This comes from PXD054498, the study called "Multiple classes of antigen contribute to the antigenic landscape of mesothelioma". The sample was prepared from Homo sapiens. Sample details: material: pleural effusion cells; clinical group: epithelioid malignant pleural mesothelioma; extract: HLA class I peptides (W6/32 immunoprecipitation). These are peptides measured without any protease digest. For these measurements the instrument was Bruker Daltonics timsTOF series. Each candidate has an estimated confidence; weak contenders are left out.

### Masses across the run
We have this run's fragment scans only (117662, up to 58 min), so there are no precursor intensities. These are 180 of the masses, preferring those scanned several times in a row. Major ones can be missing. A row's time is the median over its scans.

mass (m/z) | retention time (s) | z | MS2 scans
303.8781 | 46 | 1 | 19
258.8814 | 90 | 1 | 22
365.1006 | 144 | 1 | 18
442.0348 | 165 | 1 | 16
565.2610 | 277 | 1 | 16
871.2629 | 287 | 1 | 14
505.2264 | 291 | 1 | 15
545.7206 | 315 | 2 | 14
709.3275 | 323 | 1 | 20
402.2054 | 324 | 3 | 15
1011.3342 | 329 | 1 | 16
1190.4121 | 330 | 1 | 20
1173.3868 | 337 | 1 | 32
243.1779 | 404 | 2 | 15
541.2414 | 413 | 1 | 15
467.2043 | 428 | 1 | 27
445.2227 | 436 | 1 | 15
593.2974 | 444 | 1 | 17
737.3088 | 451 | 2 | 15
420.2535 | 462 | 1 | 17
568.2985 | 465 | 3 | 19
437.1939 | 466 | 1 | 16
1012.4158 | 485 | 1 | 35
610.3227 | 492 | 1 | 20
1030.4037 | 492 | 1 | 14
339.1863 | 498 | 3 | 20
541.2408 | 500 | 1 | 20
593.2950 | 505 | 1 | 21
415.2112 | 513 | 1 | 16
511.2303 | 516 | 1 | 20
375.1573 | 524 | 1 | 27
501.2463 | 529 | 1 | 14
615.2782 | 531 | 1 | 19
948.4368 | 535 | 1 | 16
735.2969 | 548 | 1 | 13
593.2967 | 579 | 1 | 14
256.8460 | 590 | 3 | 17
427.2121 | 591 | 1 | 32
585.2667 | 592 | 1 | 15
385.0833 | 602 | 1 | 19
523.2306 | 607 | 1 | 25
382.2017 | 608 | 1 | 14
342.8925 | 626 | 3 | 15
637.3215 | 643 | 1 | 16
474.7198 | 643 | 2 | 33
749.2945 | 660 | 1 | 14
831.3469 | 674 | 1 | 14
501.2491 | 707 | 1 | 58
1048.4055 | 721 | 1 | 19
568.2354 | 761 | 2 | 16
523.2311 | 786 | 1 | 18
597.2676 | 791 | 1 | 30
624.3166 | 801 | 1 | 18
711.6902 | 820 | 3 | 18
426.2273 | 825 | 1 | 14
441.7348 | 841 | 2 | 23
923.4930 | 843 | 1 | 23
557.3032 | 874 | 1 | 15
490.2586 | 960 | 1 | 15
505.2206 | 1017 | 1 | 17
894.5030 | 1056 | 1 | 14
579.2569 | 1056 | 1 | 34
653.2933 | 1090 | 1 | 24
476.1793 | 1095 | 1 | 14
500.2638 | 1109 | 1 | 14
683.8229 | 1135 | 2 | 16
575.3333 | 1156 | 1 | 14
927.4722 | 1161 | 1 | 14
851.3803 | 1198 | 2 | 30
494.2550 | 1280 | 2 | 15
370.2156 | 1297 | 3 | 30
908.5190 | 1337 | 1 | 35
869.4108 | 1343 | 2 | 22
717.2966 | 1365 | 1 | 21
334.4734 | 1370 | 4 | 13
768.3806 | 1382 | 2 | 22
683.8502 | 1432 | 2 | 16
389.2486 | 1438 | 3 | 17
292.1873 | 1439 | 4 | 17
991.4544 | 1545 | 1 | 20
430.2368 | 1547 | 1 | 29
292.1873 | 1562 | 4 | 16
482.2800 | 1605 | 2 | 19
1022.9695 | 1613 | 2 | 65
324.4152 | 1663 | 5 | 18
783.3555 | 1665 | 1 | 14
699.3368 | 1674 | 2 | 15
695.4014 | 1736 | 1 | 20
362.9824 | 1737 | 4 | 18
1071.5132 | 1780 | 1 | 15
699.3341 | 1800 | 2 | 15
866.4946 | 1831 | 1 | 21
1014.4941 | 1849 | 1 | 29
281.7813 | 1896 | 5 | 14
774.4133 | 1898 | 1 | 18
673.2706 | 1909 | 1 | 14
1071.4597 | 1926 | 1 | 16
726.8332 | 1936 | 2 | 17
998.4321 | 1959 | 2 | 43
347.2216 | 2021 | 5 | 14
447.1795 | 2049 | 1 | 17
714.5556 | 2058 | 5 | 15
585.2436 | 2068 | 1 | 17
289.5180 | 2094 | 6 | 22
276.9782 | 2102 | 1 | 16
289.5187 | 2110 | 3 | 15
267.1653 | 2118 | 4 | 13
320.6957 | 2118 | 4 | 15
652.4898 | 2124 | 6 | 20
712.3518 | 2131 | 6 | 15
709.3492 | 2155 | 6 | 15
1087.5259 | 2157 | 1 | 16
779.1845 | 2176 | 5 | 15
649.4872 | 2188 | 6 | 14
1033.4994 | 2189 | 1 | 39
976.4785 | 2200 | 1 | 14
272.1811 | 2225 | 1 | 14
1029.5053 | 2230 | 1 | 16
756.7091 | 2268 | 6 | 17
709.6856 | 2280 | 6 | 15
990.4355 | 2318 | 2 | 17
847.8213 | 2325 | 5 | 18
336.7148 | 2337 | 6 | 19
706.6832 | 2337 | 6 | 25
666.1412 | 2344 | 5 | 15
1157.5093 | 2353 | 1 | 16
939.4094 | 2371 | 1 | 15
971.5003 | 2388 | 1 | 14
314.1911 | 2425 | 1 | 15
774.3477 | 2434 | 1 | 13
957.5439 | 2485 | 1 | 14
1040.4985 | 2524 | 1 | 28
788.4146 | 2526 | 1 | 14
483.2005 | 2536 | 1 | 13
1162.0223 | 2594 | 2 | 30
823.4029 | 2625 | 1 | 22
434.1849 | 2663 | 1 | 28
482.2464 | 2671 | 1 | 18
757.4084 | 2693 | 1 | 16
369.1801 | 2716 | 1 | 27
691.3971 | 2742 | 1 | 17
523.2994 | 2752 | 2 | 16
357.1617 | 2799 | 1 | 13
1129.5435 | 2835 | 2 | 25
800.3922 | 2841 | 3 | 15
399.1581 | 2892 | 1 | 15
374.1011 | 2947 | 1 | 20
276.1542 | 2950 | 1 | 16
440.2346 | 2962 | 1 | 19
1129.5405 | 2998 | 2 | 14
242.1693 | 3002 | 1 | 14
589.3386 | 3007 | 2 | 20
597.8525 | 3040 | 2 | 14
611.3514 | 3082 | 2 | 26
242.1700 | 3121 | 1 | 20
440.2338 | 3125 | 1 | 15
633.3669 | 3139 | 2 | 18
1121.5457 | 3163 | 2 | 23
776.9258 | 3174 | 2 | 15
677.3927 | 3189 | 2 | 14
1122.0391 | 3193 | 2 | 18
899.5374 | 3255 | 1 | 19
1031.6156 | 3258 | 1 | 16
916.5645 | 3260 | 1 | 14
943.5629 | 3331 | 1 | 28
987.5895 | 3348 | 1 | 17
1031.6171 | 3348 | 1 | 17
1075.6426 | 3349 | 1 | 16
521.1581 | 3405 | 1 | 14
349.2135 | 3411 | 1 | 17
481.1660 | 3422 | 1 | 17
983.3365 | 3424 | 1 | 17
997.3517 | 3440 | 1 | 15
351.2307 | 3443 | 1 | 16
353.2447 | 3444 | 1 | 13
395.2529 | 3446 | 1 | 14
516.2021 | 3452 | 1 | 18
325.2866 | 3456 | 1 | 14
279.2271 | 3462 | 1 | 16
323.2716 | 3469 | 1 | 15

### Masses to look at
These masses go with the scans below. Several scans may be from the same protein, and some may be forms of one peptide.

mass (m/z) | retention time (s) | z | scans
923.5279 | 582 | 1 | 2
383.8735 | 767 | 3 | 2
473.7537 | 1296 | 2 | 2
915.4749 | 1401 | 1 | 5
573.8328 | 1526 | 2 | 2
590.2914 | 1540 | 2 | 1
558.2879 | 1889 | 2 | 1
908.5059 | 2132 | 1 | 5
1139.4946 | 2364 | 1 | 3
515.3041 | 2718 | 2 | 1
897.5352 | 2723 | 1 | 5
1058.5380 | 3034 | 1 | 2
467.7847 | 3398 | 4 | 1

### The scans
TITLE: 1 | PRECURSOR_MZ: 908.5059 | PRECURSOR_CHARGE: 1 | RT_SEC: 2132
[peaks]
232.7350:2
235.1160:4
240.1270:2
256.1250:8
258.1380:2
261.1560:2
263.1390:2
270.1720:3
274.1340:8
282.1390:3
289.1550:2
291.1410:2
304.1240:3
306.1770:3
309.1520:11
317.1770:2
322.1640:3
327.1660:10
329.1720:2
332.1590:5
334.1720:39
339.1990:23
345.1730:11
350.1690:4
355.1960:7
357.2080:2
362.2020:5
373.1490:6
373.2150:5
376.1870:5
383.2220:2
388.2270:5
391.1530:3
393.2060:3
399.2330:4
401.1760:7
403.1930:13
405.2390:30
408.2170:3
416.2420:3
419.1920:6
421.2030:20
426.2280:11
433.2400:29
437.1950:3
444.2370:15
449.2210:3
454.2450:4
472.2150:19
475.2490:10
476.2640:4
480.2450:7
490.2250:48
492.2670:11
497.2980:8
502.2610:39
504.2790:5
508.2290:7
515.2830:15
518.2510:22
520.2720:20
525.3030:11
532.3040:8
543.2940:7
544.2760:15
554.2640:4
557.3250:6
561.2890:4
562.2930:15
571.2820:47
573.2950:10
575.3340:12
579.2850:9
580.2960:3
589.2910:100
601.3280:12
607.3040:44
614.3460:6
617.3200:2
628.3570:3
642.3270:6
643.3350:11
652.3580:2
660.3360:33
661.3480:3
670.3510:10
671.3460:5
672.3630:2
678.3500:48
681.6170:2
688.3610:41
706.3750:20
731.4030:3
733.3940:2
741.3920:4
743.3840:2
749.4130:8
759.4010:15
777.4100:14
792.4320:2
What it could be:
1. VAYVSSVAL, very likely
Fragment assignments:
| m/z | ion |
|---|---|
| 476.2640 | y5 |
| 575.3340 | y6 |
| 334.1720 | b3 |
| 433.2400 | b4 |
| 520.2720 | b5 |
| 607.3040 | b6 |
| 706.3750 | b7 |
| 777.4100 | b8 |
| 557.3250 | y6-H2O |
| 502.2610 | b5-H2O |
| 589.2910 | b6-H2O |
| 688.3610 | b7-H2O |
| 759.4010 | b8-H2O |
| 306.1770 | a3 |
| 405.2390 | a4 |
| 749.4130 | a8 |
| 256.1250 | internal-VSS-H2O |
| 258.1380 | internal-SVA |
| 274.1340 | internal-VSS |
| 332.1590 | internal-YVS-H2O |
| 345.1730 | internal-SSVA |
| 350.1690 | internal-YVS |
| 421.2030 | internal-AYVS |
| 437.1950 | internal-YVSS |

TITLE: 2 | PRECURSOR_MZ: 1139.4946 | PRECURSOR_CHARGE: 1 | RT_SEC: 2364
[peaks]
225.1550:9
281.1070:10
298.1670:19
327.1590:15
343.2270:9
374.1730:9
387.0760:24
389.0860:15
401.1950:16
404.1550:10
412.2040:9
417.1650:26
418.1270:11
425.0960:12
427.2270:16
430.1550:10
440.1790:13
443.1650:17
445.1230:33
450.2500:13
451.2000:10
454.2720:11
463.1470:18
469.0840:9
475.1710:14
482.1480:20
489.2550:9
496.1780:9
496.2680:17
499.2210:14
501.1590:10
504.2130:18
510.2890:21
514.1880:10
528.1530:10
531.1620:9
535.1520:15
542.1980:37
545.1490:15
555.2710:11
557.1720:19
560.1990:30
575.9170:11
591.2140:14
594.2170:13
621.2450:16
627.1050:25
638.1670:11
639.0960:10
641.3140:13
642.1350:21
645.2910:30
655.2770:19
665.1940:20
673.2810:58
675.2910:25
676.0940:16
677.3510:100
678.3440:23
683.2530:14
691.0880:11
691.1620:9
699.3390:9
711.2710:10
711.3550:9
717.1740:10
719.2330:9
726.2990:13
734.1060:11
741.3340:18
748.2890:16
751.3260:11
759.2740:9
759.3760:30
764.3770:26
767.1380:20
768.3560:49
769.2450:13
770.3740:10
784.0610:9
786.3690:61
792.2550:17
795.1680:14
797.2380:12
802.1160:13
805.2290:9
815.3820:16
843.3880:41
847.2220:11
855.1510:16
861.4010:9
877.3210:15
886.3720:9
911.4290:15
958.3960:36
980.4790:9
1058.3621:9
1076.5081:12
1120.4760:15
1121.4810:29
What it could be:
1. EMDSPILGDY, near certain
Fragment assignments:
| m/z | ion |
|---|---|
| 677.3510 | y6 |
| 764.3770 | y7 |
| 463.1470 | b4 |
| 560.1990 | b5 |
| 673.2810 | b6 |
| 786.3690 | b7 |
| 843.3880 | b8 |
| 861.4010 | y8-H2O |
| 655.2770 | b6-H2O |
| 768.3560 | b7-H2O |
| 645.2910 | a6 |
| 815.3820 | a8 |
| 1121.4810 | parent-H2O |
| 496.2680 | internal-PILGD |
| 678.3440 | y6 isotope |

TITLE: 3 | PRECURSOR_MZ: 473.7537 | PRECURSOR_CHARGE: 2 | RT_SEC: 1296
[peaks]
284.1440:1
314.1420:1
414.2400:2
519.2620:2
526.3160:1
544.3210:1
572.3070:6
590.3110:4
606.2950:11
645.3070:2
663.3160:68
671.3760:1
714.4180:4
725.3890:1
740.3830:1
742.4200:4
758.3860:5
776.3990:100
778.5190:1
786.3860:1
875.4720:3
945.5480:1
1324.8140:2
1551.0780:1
What it could be:
1. AVLGSRSAW, near certain
Fragment assignments:
| m/z | ion |
|---|---|
| 519.2620 | y4 |
| 606.2950 | y5 |
| 663.3160 | y6 |
| 776.3990 | y7 |
| 875.4720 | y8 |
| 671.3760 | b7 |
| 742.4200 | b8 |
| 645.3070 | y6-H2O |
| 758.3860 | y7-H2O |
| 725.3890 | b8-NH3 |
| 714.4180 | a8 |
| 414.2400 | internal-LGSR |

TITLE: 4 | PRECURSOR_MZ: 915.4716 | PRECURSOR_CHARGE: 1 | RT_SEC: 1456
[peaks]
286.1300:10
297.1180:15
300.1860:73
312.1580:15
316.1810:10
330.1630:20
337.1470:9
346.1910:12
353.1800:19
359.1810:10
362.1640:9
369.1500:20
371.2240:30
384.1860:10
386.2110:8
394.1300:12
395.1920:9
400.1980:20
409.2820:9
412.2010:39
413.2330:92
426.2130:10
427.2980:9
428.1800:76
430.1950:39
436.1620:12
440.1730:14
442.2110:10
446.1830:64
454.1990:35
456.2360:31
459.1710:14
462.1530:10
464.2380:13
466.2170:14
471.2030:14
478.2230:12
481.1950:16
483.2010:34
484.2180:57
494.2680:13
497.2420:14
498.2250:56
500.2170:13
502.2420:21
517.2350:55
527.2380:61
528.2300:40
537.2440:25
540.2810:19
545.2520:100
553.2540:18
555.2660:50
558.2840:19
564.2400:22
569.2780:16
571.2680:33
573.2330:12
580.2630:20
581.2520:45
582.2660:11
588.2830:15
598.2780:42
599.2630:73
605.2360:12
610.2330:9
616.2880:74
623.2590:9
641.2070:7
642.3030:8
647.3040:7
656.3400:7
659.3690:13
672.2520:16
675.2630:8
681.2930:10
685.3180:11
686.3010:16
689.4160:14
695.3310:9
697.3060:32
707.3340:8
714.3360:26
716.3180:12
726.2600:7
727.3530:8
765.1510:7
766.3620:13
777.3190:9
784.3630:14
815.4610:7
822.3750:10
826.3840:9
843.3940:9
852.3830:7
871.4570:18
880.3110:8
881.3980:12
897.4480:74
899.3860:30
What it could be:
1. NTTEVAPAL, near certain
Fragment assignments:
| m/z | ion |
|---|---|
| 300.1860 | y3 |
| 371.2240 | y4 |
| 446.1830 | b4 |
| 545.2520 | b5 |
| 616.2880 | b6 |
| 784.3630 | b8 |
| 428.1800 | b4-H2O |
| 527.2380 | b5-H2O |
| 528.2300 | b5-NH3 |
| 598.2780 | b6-H2O |
| 599.2630 | b6-NH3 |
| 695.3310 | b7-H2O |
| 766.3620 | b8-H2O |
| 588.2830 | a6 |
| 897.4480 | parent-H2O |
| 330.1630 | internal-TEV |

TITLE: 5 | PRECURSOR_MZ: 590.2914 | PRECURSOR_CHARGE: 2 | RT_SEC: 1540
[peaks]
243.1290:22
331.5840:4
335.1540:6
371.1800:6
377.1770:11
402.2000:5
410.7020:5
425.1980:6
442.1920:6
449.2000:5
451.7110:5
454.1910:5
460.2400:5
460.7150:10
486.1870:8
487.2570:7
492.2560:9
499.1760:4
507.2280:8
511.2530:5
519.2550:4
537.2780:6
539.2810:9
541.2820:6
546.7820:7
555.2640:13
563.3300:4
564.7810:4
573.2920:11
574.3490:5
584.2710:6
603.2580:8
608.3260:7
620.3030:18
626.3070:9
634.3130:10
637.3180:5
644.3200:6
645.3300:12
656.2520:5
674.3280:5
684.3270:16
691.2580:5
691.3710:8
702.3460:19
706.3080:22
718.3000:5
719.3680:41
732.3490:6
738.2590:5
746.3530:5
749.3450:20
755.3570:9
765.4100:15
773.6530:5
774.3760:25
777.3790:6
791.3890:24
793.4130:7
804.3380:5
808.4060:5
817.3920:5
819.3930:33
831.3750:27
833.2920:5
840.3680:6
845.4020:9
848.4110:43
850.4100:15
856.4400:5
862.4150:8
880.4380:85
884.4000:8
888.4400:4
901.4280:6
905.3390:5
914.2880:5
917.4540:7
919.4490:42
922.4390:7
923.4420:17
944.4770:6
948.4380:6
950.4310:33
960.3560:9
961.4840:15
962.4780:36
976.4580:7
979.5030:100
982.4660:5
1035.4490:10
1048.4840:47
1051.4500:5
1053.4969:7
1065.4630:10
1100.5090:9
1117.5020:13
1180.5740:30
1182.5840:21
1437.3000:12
What it could be: unassigned

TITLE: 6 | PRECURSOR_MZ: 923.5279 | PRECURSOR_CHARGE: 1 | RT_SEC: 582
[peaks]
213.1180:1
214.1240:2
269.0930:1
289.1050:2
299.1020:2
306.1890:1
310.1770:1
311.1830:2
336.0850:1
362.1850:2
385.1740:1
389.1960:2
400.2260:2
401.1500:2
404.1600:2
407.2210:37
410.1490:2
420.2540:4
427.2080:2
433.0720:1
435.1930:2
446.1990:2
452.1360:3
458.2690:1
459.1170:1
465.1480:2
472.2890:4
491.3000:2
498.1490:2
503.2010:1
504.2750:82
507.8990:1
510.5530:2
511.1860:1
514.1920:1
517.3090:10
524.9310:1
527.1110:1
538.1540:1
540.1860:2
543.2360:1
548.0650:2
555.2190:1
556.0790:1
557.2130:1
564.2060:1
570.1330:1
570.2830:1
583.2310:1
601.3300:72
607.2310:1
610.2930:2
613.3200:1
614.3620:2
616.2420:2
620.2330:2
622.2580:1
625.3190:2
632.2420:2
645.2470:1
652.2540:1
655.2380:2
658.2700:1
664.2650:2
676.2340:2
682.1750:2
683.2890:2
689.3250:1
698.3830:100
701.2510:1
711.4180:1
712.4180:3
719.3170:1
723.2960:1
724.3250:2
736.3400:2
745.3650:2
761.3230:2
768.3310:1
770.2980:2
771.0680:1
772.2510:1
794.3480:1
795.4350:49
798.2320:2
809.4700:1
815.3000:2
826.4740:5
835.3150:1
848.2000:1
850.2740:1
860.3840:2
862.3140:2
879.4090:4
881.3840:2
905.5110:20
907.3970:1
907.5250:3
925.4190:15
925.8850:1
What it could be:
1. KPPPPPPPP, near certain
Fragment assignments:
| m/z | ion |
|---|---|
| 213.1180 | y2 |
| 310.1770 | y3 |
| 407.2210 | y4 |
| 504.2750 | y5 |
| 601.3300 | y6 |
| 698.3830 | y7 |
| 795.4350 | y8 |
| 420.2540 | b4 |
| 517.3090 | b5 |
| 614.3620 | b6 |
| 711.4180 | b7 |
| 905.5110 | parent-H2O |

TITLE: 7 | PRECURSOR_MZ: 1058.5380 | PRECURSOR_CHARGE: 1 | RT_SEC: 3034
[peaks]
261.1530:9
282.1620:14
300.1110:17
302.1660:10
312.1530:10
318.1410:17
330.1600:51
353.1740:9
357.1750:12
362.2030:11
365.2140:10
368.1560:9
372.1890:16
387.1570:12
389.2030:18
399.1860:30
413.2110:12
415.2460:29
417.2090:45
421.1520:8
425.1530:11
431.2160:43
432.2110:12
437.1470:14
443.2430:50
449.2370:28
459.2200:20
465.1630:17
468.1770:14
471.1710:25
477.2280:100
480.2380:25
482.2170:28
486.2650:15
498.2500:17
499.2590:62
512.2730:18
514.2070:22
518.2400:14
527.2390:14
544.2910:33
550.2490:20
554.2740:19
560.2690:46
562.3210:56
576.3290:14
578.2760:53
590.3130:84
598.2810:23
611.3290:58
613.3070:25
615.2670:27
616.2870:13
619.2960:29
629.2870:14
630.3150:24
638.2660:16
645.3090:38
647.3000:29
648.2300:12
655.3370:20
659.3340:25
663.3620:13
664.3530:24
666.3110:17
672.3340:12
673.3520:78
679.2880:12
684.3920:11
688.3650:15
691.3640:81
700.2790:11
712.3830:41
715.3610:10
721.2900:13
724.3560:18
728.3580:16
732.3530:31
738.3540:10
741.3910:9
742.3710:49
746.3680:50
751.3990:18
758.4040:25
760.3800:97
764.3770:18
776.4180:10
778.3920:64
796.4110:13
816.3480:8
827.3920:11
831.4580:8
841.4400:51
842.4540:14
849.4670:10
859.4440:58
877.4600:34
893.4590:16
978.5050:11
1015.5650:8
What it could be:
1. LTDIFTSVY, near certain
Fragment assignments:
| m/z | ion |
|---|---|
| 616.2870 | y5 |
| 330.1600 | b3 |
| 443.2430 | b4 |
| 590.3130 | b5 |
| 691.3640 | b6 |
| 778.3920 | b7 |
| 877.4600 | b8 |
| 598.2810 | y5-H2O |
| 673.3520 | b6-H2O |
| 760.3800 | b7-H2O |
| 859.4440 | b8-H2O |
| 302.1660 | a3 |
| 415.2460 | a4 |
| 562.3210 | a5 |
| 663.3620 | a6 |
| 849.4670 | a8 |
| 362.2030 | internal-IFT |
| 449.2370 | internal-IFTS |
| 477.2280 | internal-TDIF |

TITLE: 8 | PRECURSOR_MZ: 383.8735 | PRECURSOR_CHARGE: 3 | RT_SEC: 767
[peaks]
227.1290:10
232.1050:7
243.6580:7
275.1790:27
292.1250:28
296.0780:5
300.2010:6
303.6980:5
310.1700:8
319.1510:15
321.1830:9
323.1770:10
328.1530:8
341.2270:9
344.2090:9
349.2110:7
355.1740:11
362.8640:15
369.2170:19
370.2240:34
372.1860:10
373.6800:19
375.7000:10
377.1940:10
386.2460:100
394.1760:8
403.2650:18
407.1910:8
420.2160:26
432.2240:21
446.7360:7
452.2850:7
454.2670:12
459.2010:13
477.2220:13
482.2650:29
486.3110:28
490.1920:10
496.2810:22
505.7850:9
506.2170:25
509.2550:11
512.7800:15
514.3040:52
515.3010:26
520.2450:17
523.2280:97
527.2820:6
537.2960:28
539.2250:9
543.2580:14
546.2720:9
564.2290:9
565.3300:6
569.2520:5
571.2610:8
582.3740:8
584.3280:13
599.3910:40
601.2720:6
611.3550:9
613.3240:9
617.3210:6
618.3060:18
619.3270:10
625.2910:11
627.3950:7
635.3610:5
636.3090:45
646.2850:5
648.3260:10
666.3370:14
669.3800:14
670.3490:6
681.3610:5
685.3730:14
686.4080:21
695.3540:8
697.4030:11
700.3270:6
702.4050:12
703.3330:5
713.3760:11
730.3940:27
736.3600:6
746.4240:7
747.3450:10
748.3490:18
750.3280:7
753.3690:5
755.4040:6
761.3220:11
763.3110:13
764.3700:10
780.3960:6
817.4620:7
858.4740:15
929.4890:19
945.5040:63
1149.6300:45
What it could be:
1. RTKQICKSW, near certain
Fragment assignments:
| m/z | ion |
|---|---|
| 292.1250 | y2 |
| 420.2160 | y3 |
| 523.2280 | y4 |
| 636.3090 | y5 |
| 764.3700 | y6 |
| 446.7360 | y7^2 |
| 386.2460 | b3 |
| 514.3040 | b4 |
| 627.3950 | b5 |
| 730.3940 | b6 |
| 858.4740 | b7 |
| 945.5040 | b8 |
| 618.3060 | y5-H2O |
| 747.3450 | y6-NH3 |
| 373.6800 | y6-H2O^2 |
| 369.2170 | b3-NH3 |
| 496.2810 | b4-H2O |
| 713.3760 | b6-NH3 |
| 486.3110 | a4 |
| 599.3910 | a5 |
| 702.4050 | a6 |
| 432.2240 | internal-ICKS |
| 515.3010 | b4 isotope |

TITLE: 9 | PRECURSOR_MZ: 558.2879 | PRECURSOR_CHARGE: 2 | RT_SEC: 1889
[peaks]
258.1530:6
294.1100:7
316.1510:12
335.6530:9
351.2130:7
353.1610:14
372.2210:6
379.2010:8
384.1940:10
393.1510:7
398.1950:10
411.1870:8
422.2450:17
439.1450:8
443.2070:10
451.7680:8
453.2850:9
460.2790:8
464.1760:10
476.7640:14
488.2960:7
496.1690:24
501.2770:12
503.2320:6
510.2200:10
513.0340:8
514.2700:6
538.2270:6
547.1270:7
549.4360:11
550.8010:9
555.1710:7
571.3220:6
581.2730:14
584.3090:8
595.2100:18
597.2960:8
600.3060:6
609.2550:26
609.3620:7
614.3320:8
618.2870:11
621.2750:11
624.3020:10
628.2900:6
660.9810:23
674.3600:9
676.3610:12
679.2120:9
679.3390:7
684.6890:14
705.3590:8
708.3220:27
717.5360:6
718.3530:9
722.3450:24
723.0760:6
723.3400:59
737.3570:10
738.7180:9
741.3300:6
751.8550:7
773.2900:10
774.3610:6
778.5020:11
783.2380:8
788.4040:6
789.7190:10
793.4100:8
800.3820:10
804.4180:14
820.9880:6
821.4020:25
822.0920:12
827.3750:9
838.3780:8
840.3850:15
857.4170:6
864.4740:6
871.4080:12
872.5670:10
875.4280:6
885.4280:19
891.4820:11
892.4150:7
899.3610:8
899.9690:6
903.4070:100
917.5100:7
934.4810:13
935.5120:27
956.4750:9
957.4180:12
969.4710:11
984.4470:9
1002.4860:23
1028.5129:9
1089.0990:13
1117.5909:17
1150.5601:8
What it could be:
1. LVDDAHGLLY, near certain
Fragment assignments:
| m/z | ion |
|---|---|
| 903.4070 | y8 |
| 1002.4860 | y9 |
| 443.2070 | b4 |
| 708.3220 | b7 |
| 821.4020 | b8 |
| 934.4810 | b9 |
| 984.4470 | y9-H2O |
| 793.4100 | a8 |

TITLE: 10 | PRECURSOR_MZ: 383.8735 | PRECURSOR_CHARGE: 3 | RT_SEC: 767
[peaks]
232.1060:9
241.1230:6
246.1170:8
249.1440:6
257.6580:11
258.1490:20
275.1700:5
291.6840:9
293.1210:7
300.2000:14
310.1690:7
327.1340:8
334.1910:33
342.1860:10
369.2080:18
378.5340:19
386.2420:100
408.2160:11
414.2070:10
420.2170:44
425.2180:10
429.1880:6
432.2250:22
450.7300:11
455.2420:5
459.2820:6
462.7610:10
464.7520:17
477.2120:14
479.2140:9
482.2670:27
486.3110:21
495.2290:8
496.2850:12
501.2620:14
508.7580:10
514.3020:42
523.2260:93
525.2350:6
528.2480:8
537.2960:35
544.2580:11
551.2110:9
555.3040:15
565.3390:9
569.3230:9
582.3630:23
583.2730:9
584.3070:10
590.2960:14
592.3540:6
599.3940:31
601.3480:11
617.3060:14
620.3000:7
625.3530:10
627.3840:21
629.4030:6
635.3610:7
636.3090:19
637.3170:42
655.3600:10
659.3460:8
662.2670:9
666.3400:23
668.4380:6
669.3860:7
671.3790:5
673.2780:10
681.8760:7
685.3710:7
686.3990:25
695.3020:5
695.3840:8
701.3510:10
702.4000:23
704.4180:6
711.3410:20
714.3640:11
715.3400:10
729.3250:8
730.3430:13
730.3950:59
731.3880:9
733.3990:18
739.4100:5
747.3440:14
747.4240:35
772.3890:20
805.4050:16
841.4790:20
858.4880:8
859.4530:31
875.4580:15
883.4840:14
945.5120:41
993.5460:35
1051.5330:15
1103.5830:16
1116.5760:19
Same precursor as scan 8 and at about the same time. The peaks in common include scan 8's b4, b5, b6, b7, b8, y3, y4 and y5.
What it could be:
1. RTKQICKSW, near certain
Fragment assignments:
| m/z | ion |
|---|---|
| 420.2170 | y3 |
| 523.2260 | y4 |
| 636.3090 | y5 |
| 258.1490 | b2 |
| 386.2420 | b3 |
| 514.3020 | b4 |
| 257.6580 | b4^2 |
| 627.3840 | b5 |
| 730.3950 | b6 |
| 858.4880 | b7 |
| 945.5120 | b8 |
| 747.3440 | y6-NH3 |
| 241.1230 | b2-NH3 |
| 496.2850 | b4-H2O |
| 249.1440 | b4-NH3^2 |
| 464.7520 | b8-NH3^2 |
| 486.3110 | a4 |
| 599.3940 | a5 |
| 702.4000 | a6 |
| 432.2250 | internal-ICKS |
| 731.3880 | b6 isotope |

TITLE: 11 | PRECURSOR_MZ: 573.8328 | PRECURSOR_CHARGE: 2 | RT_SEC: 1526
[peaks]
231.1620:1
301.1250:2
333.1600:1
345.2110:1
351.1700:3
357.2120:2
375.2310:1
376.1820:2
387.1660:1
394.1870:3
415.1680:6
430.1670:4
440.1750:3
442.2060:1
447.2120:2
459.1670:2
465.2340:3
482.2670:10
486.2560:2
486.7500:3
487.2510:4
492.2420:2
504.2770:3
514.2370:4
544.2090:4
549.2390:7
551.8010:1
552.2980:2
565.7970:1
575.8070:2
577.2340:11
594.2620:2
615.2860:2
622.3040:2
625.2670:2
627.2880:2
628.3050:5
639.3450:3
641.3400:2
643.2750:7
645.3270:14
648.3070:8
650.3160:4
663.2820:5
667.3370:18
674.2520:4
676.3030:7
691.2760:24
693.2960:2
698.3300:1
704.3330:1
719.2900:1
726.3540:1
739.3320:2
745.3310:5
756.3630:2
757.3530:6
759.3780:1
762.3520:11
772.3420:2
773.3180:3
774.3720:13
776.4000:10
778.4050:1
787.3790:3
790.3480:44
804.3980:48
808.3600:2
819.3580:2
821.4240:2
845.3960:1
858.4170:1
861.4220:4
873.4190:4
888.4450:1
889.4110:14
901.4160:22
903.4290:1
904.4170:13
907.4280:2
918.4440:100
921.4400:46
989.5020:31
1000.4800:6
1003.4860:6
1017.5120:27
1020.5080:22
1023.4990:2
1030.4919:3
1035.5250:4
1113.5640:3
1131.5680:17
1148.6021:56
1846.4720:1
What it could be: unknown
Several fragments fit a peptide of similar m/z: KVFEYHNVL (2+), giving y3 345.2110, y4 482.2670, b4 504.2770, y5 645.3270, b5 667.3370, y6 774.3720, b6 804.3980, b7 918.4440, y7 921.4400, b8 1017.5120, y8 1020.5080

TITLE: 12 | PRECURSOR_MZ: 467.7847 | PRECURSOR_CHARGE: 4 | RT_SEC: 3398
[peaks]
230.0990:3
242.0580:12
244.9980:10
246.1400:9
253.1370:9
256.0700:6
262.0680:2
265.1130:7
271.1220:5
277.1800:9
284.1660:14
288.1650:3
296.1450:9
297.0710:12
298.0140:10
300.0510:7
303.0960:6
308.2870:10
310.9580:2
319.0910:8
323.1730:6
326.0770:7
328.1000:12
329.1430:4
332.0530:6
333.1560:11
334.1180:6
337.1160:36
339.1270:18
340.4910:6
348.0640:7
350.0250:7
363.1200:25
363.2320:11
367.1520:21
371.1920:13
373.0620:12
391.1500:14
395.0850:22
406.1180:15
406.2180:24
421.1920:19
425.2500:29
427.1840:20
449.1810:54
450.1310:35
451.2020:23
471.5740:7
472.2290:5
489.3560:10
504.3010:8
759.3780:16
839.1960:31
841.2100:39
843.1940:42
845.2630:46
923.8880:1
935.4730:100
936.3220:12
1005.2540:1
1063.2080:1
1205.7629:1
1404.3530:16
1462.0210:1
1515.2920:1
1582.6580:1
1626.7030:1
What it could be: unassigned

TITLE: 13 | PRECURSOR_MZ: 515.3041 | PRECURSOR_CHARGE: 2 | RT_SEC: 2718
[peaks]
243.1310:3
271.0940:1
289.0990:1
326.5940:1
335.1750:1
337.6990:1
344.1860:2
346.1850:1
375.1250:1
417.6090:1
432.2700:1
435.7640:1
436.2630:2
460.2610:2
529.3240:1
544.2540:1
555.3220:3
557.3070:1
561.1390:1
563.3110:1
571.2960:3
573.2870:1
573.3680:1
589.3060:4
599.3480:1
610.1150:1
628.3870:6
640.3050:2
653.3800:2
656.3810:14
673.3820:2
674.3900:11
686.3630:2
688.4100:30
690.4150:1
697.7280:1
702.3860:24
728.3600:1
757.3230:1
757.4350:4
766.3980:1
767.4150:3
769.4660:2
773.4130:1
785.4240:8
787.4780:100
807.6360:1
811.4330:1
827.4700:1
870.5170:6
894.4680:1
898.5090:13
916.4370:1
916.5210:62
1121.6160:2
What it could be:
1. IEVGRFPVL, near certain
Fragment assignments:
| m/z | ion |
|---|---|
| 688.4100 | y6 |
| 787.4780 | y7 |
| 916.5210 | y8 |
| 243.1310 | b2 |
| 555.3220 | b5 |
| 702.3860 | b6 |
| 898.5090 | b8 |
| 674.3900 | a6 |
| 870.5170 | a8 |
| 460.2610 | internal-VGRF |

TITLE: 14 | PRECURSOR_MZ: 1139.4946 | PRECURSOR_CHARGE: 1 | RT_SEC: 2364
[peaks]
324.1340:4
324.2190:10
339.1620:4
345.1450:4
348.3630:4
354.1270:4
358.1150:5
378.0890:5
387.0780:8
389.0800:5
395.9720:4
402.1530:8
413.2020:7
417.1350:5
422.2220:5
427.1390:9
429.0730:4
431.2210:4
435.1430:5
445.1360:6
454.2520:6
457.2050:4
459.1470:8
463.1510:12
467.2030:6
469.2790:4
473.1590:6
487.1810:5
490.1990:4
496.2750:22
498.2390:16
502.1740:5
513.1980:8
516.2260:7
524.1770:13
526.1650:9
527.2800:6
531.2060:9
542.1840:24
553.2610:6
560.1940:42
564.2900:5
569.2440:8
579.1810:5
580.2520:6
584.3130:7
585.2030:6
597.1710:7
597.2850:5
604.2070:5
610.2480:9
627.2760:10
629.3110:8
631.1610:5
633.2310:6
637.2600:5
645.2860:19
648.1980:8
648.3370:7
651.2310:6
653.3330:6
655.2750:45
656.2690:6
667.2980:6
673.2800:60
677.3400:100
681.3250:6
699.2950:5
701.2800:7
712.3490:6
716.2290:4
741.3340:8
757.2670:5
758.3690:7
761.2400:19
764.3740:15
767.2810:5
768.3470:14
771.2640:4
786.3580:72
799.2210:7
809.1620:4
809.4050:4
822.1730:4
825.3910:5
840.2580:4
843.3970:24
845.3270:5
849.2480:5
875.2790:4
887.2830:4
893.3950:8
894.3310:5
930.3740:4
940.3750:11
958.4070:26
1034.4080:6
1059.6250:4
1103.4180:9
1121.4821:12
Same precursor as scan 2 and at about the same time. Recurring here: that scan's b4, b5, b6, b7, b8, y6 and y7.
What it could be:
1. EMDSPILGDY, near certain
Fragment assignments:
| m/z | ion |
|---|---|
| 354.1270 | y3 |
| 467.2030 | y4 |
| 677.3400 | y6 |
| 764.3740 | y7 |
| 463.1510 | b4 |
| 560.1940 | b5 |
| 673.2800 | b6 |
| 786.3580 | b7 |
| 843.3970 | b8 |
| 958.4070 | b9 |
| 542.1840 | b5-H2O |
| 655.2750 | b6-H2O |
| 768.3470 | b7-H2O |
| 825.3910 | b8-H2O |
| 940.3750 | b9-H2O |
| 435.1430 | a4 |
| 645.2860 | a6 |
| 758.3690 | a7 |
| 1121.4821 | parent-H2O |
| 324.2190 | internal-PIL |
| 413.2020 | internal-DSPI |
| 496.2750 | internal-PILGD |
| 656.2690 | b6-H2O isotope |

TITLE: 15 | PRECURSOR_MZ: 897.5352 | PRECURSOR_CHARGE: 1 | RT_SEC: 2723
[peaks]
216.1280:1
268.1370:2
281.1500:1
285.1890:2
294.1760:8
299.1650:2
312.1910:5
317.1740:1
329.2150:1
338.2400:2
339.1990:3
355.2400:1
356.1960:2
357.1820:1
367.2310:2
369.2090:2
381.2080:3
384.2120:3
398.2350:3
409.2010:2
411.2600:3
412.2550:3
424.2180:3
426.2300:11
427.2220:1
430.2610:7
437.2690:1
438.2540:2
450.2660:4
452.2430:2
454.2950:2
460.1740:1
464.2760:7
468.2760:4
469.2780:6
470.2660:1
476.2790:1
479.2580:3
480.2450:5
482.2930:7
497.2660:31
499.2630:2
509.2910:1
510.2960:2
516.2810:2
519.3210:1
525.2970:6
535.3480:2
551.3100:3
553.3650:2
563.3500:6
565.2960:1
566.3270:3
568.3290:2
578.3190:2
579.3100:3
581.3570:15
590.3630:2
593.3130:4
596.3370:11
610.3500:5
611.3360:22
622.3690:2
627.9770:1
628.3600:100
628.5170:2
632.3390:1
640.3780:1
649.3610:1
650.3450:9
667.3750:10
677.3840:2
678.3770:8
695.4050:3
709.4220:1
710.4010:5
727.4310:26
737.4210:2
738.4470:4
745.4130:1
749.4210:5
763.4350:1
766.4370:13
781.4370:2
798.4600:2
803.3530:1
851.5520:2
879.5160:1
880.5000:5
What it could be:
1. VAVPTLNAL, near certain
Fragment assignments:
| m/z | ion |
|---|---|
| 317.1740 | y3 |
| 430.2610 | y4 |
| 628.3600 | y6 |
| 727.4310 | y7 |
| 798.4600 | y8 |
| 367.2310 | b4 |
| 468.2760 | b5 |
| 581.3570 | b6 |
| 695.4050 | b7 |
| 766.4370 | b8 |
| 299.1650 | y3-H2O |
| 412.2550 | y4-H2O |
| 610.3500 | y6-H2O |
| 611.3360 | y6-NH3 |
| 709.4220 | y7-H2O |
| 710.4010 | y7-NH3 |
| 781.4370 | y8-NH3 |
| 450.2660 | b5-H2O |
| 563.3500 | b6-H2O |
| 677.3840 | b7-H2O |
| 678.3770 | b7-NH3 |
| 749.4210 | b8-NH3 |
| 553.3650 | a6 |
| 738.4470 | a8 |
| 879.5160 | parent-H2O |
| 880.5000 | parent-NH3 |
| 294.1760 | internal-PTL-H2O |
| 312.1910 | internal-PTL |
| 369.2090 | internal-AVPT |
| 411.2600 | internal-VPTL |
| 426.2300 | internal-PTLN |
| 497.2660 | internal-PTLNA |

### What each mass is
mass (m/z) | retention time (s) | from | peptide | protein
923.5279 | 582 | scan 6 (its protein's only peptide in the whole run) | KPPPPPPPP | MED19 (rests on one peptide)
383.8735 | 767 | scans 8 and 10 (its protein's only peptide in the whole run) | RTKQICKSW | SH2D4A (rests on one peptide)
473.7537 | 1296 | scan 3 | AVLGSRSAW | QSOX1
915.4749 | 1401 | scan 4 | NTTEVAPAL | STRN
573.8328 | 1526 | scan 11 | unlabelled | -
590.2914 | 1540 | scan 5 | unlabelled | -
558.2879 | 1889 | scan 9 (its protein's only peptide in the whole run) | LVDDAHGLLY | CHST13 (rests on one peptide)
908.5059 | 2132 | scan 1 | VAYVSSVAL | CNPPD1
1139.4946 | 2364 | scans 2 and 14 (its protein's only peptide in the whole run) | EMDSPILGDY | LDOC1 (rests on one peptide)
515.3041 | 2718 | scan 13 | IEVGRFPVL | QSOX1
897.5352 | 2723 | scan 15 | VAVPTLNAL | CNPPD1
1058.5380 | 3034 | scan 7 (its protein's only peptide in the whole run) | LTDIFTSVY | PRDM8 (rests on one peptide)
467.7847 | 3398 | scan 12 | unlabelled | -

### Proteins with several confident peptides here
- Scans 1 and 15: 2 peptides of Protein CNPPD1 (CNPPD1, Q9BV87). These scans cover residues 154-162 and 237-245 of its 410 residues.
- Scans 3 and 13: 2 peptides of Sulfhydryl oxidase 1 (QSOX1, O00391). These scans cover residues 53-61 and 314-322 of its 747 residues.